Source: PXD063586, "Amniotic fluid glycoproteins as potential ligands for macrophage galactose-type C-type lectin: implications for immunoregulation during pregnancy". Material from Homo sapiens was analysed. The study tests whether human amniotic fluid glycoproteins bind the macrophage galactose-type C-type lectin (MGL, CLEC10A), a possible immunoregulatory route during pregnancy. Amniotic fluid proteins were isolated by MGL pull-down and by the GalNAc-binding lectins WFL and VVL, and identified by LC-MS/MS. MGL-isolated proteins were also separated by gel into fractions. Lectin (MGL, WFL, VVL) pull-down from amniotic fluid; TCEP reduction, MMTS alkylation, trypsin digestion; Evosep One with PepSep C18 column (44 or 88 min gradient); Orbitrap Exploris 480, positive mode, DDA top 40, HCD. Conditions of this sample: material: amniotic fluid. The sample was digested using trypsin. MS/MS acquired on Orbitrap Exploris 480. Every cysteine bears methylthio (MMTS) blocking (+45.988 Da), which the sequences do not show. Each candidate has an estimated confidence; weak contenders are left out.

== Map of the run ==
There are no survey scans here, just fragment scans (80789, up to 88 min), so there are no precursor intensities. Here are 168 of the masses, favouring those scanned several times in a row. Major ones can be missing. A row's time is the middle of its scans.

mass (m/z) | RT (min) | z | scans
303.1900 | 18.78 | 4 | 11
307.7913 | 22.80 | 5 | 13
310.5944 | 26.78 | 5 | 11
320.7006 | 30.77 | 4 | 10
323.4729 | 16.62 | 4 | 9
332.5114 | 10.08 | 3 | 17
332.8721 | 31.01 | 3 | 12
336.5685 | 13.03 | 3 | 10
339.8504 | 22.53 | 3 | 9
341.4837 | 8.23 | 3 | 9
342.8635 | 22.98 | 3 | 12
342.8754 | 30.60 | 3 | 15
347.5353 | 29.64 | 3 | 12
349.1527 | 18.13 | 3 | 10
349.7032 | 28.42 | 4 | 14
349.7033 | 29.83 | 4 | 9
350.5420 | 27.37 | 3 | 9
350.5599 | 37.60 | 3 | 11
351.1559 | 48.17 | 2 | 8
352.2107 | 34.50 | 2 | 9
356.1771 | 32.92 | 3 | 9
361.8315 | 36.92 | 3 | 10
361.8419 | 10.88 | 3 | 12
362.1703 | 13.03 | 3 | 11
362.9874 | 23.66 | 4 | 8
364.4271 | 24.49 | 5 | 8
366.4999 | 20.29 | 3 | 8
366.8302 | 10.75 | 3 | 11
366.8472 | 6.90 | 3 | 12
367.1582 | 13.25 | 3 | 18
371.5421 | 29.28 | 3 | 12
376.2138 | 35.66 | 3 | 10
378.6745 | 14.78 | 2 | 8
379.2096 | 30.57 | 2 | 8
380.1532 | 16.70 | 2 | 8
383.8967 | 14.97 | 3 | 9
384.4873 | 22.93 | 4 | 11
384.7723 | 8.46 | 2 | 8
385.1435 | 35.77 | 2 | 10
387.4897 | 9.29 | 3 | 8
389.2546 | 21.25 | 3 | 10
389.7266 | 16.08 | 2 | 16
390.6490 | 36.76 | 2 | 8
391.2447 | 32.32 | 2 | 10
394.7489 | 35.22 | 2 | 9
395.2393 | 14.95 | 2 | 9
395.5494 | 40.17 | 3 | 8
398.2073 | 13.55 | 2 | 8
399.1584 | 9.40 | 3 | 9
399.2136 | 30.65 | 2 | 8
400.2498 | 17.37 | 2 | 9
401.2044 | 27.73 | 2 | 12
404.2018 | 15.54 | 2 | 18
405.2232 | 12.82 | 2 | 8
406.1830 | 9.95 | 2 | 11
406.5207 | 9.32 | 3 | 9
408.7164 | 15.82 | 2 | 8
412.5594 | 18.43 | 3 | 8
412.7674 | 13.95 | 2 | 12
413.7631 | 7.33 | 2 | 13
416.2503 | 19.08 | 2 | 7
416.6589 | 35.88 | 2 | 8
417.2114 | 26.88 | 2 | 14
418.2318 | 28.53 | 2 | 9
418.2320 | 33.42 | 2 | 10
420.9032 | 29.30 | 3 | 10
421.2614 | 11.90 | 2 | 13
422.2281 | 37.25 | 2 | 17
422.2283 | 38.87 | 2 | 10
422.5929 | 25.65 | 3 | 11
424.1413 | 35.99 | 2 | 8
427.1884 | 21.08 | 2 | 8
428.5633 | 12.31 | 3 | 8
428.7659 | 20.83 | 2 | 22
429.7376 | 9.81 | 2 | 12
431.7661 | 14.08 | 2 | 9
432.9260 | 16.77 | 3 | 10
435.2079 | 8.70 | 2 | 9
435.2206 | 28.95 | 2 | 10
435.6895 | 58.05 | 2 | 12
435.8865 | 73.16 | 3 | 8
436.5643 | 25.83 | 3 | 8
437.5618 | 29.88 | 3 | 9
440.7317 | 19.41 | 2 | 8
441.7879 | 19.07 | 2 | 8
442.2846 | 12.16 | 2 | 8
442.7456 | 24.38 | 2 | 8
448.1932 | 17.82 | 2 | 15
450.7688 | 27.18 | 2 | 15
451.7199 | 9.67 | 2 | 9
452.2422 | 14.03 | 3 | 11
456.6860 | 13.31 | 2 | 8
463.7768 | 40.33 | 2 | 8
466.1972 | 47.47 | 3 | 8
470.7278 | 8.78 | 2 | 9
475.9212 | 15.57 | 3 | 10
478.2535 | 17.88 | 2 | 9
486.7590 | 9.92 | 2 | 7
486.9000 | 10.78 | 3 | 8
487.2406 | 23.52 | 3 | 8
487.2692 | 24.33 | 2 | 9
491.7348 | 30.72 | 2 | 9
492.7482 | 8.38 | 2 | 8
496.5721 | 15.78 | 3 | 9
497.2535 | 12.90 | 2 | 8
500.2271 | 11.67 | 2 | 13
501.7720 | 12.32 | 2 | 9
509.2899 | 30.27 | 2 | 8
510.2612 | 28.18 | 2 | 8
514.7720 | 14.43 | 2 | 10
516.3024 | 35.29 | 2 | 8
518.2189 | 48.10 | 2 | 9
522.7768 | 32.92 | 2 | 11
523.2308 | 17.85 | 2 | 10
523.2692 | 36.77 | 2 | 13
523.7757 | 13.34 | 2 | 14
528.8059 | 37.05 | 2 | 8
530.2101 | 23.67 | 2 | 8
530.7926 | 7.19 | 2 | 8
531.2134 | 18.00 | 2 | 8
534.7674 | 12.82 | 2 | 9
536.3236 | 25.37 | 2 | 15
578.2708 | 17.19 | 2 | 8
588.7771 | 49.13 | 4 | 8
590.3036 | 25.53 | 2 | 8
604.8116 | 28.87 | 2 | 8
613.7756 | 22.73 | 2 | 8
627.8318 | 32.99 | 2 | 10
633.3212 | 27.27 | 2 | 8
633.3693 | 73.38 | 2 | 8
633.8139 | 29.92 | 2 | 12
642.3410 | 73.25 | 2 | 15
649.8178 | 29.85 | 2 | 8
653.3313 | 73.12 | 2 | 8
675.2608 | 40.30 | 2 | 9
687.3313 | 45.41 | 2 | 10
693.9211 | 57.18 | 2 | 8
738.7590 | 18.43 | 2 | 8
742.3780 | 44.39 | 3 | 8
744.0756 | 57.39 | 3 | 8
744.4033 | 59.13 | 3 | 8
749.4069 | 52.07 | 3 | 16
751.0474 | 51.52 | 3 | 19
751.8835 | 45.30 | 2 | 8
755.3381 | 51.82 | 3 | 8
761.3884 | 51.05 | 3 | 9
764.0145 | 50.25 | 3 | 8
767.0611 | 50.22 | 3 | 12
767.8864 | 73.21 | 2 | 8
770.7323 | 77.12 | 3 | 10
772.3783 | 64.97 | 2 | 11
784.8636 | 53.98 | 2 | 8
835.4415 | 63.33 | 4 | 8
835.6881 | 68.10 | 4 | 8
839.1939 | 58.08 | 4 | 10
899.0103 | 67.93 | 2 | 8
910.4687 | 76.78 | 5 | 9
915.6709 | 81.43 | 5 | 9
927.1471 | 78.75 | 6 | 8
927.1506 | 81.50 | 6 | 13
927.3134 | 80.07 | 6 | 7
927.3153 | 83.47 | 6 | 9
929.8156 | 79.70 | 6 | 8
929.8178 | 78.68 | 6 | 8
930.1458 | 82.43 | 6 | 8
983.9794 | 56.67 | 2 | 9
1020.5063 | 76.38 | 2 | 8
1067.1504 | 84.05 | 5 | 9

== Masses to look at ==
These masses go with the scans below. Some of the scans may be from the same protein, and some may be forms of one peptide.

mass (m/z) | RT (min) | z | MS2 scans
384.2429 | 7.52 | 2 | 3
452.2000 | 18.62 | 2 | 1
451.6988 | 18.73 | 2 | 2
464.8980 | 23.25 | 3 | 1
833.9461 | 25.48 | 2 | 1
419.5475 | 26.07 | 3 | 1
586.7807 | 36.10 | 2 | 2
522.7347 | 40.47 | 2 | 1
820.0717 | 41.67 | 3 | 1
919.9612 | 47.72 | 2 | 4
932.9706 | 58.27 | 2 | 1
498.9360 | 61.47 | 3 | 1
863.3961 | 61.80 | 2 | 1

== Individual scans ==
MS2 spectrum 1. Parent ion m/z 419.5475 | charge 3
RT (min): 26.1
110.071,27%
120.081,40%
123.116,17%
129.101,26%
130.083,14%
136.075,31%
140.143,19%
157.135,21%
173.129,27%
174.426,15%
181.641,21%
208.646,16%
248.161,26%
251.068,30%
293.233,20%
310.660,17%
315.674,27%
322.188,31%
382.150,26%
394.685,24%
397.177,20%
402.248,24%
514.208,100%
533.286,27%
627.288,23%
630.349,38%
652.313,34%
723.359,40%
Peak annotations:
ion	m/z
y2 +TK	248.16
y5 +DGI	533.29
y6 +P	630.35
y6^2	315.67
b4	514.21
b5 +L	627.29
y1-H2O	129.10
b3-H2O	382.15
imm(H)	110.07
imm(F)	120.08
Candidate: DFHNLPDGITK [80%]
From: Collagen alpha-1(V) chain (COL5A1, P20908), if the peptide is right

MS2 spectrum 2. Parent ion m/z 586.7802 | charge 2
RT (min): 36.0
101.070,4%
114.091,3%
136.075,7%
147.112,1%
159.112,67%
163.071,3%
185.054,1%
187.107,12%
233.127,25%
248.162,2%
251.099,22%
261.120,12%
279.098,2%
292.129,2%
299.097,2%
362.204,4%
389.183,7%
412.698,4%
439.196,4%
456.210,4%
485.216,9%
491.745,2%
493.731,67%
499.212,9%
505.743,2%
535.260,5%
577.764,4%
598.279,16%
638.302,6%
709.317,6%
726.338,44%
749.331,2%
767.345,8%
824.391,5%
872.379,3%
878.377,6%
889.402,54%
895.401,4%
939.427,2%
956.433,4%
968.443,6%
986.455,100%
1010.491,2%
Peak annotations: none
Candidate: no peptide assigned

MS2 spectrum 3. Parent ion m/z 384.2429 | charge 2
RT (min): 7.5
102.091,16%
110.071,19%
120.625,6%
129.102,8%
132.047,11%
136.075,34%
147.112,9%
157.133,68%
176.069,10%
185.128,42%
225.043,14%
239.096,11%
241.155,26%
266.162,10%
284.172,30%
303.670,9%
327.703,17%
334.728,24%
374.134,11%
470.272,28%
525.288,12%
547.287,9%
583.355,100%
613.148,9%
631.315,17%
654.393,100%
Peak annotations:
ion	m/z
y1 +K	147.11
y2 +H	284.17
y4 +SV	470.27
y5 +L	583.36
y6 +A	654.39
y6^2	327.70
b2 +IA	185.13
y1-H2O	129.10
y2-H2O	266.16
a2	157.13
imm(H)	110.07
Candidate: IALSVHK [98%]
From: Collagen alpha-1(V) chain (COL5A1, P20908)

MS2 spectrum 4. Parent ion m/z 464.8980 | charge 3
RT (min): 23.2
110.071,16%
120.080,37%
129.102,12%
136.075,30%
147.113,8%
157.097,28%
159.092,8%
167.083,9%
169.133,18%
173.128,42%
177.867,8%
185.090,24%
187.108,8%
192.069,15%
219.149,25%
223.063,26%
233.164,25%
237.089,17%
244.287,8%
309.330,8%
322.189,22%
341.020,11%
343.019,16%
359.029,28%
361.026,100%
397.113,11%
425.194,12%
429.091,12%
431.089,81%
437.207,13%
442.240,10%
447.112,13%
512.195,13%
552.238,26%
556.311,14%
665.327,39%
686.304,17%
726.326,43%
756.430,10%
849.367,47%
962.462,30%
Peak annotations:
ion	m/z
y1 +K	147.11
y4 +HTG	442.24
y6 +ED	686.30
y7 +Y	849.37
y7^2	425.19
y8 +L	962.46
b2 +SP	185.09
y1-H2O	129.10
y2-NH3	187.11
b2-H2O	167.08
a2	157.10
imm(H)	110.07
imm(F)	120.08
imm(Y)	136.08
Candidate: SPVFLYEDHTGK [99%]
From: Collagen alpha-1(V) chain (COL5A1, P20908)

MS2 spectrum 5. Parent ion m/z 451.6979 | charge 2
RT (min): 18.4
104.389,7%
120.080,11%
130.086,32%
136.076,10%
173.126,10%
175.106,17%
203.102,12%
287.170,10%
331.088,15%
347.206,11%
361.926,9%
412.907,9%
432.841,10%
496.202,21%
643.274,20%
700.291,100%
Peak annotations:
ion	m/z
y3 +ATR	347.21
y4 +C	496.20
y5 +F	643.27
y6 +G	700.29
b2 +TT	203.10
a2	175.11
imm(F)	120.08
Candidate: TTGFCATR [99%]
From: Collagen alpha-1(V) chain (COL5A1, P20908)

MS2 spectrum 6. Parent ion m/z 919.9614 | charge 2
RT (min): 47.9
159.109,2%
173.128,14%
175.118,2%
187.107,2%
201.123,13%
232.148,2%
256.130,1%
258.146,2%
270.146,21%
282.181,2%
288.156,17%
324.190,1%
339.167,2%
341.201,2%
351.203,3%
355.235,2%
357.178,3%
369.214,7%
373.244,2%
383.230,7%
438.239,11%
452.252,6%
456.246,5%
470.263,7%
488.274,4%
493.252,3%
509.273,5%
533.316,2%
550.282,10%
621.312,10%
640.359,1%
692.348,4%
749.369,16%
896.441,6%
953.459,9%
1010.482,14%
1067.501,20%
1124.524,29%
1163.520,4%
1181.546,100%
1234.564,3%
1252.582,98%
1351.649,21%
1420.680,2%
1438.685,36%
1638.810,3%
Peak annotations:
ion	m/z
y1 +R	175.12
y5	493.25
y7 +AG	621.31
y8 +A	692.35
y9 +G	749.37
y10 +F	896.44
y11 +G	953.46
y12 +G	1010.48
y13 +G	1067.50
y14 +G	1124.52
y15 +G	1181.55
y16 +A	1252.58
y17 +V	1351.65
y18 +S	1438.69
y20 +SI	1638.81
b2 +SI	201.12
b3 +S	288.16
b5 +IS	488.27
y18-H2O	1420.68
b3-H2O	270.15
b4-H2O	383.23
b5-H2O	470.26
a2	173.13
internal SV	187.11
internal SVA	258.15
Candidate: SISISVAGGGGGFGAAGGFGGR [99%]
From: Keratin, type II cytoskeletal 2 epidermal (KRT2, P35908) (or a close relative), a common contaminant

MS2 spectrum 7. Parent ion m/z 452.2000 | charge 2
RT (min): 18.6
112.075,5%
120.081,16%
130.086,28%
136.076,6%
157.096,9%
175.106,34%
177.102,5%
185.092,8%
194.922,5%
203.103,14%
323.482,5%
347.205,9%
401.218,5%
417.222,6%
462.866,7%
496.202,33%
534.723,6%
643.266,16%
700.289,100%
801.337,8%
Peak annotations:
ion	m/z
y3 +ATR	347.21
y4 +C	496.20
y5 +F	643.27
y6 +G	700.29
y7 +T	801.34
b2 +TT	203.10
b2-H2O	185.09
a2	175.11
imm(F)	120.08
Candidate: TTGFCATR selected as M+1 [99%]
From: Collagen alpha-1(V) chain (COL5A1, P20908)

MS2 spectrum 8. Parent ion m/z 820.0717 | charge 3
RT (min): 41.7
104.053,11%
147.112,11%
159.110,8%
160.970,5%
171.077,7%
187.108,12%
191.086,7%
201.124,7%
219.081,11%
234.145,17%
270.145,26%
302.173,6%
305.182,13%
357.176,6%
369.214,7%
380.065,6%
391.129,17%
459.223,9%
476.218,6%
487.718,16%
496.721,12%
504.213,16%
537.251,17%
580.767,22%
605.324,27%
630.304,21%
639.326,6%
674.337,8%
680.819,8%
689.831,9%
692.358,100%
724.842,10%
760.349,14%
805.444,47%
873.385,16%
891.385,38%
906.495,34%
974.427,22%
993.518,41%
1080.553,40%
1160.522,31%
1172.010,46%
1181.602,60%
Peak annotations:
ion	m/z
y1 +K	147.11
y2 +S	234.15
y3 +A	305.18
y6 +SNV	605.32
y7 +S	692.36
y8 +I	805.44
y9 +T	906.50
y10 +S	993.52
y11 +S	1080.55
y12 +T	1181.60
b2 +MS	219.08
b4 +GD	391.13
b5 +L	504.21
b9	891.39
b9-H2O	873.39
b10-H2O	974.43
b12-H2O	1160.52
a2	191.09
a5	476.22
internal VS	187.11
internal LS	201.12
internal STI	302.17
imm(M)	104.05
Candidate: MSGDLSSNVTVSVTSSTISSNVASK [99%]
From: Keratin, type II cytoskeletal 2 epidermal (KRT2, P35908) (or a close relative), a common contaminant

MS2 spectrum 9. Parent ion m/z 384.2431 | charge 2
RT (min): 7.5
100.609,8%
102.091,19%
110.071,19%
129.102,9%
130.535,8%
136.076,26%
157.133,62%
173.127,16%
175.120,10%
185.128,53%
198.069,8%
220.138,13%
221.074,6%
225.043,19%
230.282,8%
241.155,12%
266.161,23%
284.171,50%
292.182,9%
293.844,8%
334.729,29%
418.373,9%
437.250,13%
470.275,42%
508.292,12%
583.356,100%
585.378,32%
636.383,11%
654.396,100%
Same precursor as scan 3 and at about the same time. Shared peaks include scan 3's b2, y2, y4, y5 and y6.
Peak annotations:
ion	m/z
y2 +HK	284.17
y4 +SV	470.28
y5 +L	583.36
y5^2	292.18
y6 +A	654.40
b2 +IA	185.13
y1-H2O	129.10
y2-H2O	266.16
y6-H2O	636.38
a2	157.13
internal LSVH	437.25
imm(H)	110.07
Candidate: IALSVHK [95%]
From: Collagen alpha-1(V) chain (COL5A1, P20908)

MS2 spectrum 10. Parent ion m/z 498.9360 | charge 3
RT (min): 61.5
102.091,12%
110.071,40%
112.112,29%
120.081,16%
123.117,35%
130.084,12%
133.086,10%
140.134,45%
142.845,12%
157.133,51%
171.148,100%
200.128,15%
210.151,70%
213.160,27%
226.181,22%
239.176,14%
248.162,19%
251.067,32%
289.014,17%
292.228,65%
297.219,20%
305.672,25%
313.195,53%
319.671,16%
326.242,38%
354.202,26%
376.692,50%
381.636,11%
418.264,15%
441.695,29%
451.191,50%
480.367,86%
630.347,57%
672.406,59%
Peak annotations:
ion	m/z
y2 +TK	248.16
y4 +GI	418.26
y6 +PD	630.35
b2 +(+26.02)-VL	239.18
b3 +D	354.20
b5^2 +FH	319.67
b6^2 +N	376.69
imm(H)	110.07
imm(F)	120.08
Candidate: (+26.02)-VLDFHNLPDGITK [85%]
From: Collagen alpha-1(V) chain (COL5A1, P20908)

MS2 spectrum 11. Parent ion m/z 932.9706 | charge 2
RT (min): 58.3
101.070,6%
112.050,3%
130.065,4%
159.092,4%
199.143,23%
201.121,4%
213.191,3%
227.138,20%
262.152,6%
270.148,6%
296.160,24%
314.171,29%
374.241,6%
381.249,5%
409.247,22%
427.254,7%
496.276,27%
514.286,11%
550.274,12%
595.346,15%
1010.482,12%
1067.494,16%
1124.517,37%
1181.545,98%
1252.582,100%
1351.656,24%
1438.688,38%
Peak annotations:
ion	m/z
y6	550.27
y12	1010.48
y13 +G	1067.49
y14 +G	1124.52
y15 +G	1181.55
y16 +A	1252.58
y17 +V	1351.66
y18 +S	1438.69
b2 +(+26.02)-SI	227.14
b3 +S	314.17
b4 +I	427.25
b5 +S	514.29
b3-H2O	296.16
b4-H2O	409.25
b5-H2O	496.28
b6-H2O	595.35
a2	199.14
Candidate: (+26.02)-SISISVAGGGGGFGAAGGFGGR [30%]
From: Keratin, type II cytoskeletal 2 epidermal (KRT2, P35908) (or a close relative), a common contaminant, if the peptide is right

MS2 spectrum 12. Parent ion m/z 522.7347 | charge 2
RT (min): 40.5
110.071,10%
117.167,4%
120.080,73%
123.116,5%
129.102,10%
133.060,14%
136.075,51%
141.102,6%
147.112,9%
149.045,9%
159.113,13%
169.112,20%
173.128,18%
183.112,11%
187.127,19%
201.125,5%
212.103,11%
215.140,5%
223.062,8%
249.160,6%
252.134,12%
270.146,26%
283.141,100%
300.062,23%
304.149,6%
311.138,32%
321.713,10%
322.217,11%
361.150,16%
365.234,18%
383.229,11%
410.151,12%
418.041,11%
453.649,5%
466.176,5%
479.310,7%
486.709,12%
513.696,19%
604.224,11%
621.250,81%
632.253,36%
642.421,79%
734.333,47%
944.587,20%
Peak annotations:
ion	m/z
y1 +K	147.11
y3 +CN	410.15
y5 +PN	621.25
y6 +L	734.33
b2 +FY	311.14
y1-H2O	129.10
y5-NH3	604.22
a2	283.14
internal PN	212.10
imm(F)	120.08
imm(Y)	136.08
Candidate: FYLPNCNK [95%]
From: Insulin-like growth factor-binding protein 1 (IGFBP1, P08833)

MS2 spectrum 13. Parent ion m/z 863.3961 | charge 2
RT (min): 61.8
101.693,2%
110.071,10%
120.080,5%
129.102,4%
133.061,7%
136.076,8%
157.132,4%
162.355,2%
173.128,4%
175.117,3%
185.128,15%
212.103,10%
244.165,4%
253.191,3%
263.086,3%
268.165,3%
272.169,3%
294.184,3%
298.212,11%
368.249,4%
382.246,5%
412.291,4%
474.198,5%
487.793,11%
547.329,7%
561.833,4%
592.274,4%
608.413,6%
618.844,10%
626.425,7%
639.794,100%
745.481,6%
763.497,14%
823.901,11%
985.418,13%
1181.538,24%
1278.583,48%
Peak annotations:
ion	m/z
y1 +R	175.12
y9	985.42
y11 +PV	1181.54
y12 +P	1278.58
y12^2	639.79
b2 +LA	185.13
b3 +L	298.21
a2	157.13
internal LC	263.09
internal PPV	294.18
Candidate: LALCPPVSASCSEVTR selected as M+1 [90%]
From: Insulin-like growth factor-binding protein 1 (IGFBP1, P08833)

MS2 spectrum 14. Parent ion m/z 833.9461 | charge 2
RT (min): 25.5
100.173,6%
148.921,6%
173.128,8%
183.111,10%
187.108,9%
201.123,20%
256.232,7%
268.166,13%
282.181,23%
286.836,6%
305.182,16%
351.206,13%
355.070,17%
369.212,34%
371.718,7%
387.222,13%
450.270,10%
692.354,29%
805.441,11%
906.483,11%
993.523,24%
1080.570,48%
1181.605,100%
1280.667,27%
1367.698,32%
Relative to scan 8, the neutral mass is about 791.32 Da lighter. Shared peaks include scan 8's y3, y7, y8, y9, y10, y11 and y12.
Peak annotations:
ion	m/z
y3 +ASK	305.18
y7	692.35
y8 +I	805.44
y9 +T	906.48
y10 +S	993.52
y11 +S	1080.57
y12 +T	1181.61
y13 +V	1280.67
y14 +S	1367.70
b2 +VT	201.12
b4 +VS	387.22
b2-H2O	183.11
b3-H2O	282.18
b4-H2O	369.21
a2	173.13
internal VS	187.11
Candidate: VTVSVTSSTISSNVASK [99%]
From: Keratin, type II cytoskeletal 2 epidermal (KRT2, P35908) (or a close relative), a common contaminant

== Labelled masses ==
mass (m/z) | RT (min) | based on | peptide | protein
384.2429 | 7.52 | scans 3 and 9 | IALSVHK | COL5A1
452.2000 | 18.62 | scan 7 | TTGFCATR selected as M+1 | COL5A1
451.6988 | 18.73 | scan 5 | TTGFCATR | COL5A1
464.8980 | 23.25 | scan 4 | SPVFLYEDHTGK | COL5A1
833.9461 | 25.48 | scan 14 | VTVSVTSSTISSNVASK | KRT2 (or a close relative), a contaminant
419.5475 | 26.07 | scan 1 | DFHNLPDGITK (uncertain) | COL5A1, if the peptide is right
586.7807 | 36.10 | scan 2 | unassigned | -
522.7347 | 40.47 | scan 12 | FYLPNCNK | IGFBP1
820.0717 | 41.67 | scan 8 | MSGDLSSNVTVSVTSSTISSNVASK | KRT2 (or a close relative), a contaminant
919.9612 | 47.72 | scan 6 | SISISVAGGGGGFGAAGGFGGR | KRT2 (or a close relative), a contaminant
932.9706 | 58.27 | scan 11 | (+26.02)-SISISVAGGGGGFGAAGGFGGR (only a guess) | KRT2 (or a close relative), a contaminant, if the peptide is right
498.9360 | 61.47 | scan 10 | (+26.02)-VLDFHNLPDGITK | COL5A1
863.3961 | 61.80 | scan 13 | LALCPPVSASCSEVTR selected as M+1 | IGFBP1

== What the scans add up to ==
- Scans 3, 4, 5, 7, 9 and 10: 4 peptides of Collagen alpha-1(V) chain (COL5A1, P20908). These scans cover residues 45-65, 135-146 and 168-174 of its 1838 residues. Scan 1 may belong here too.
- Scans 6, 8 and 14: 3 peptides of Keratin, type II cytoskeletal 2 epidermal (KRT2, P35908), a common contaminant. These scans cover residues 71-92 and 491-515 of its 639 residues. Scan 11 may belong here too.
- Scans 12 and 13: 2 peptides of Insulin-like growth factor-binding protein 1 (IGFBP1, P08833). These scans cover residues 38-53 and 201-208 of its 259 residues.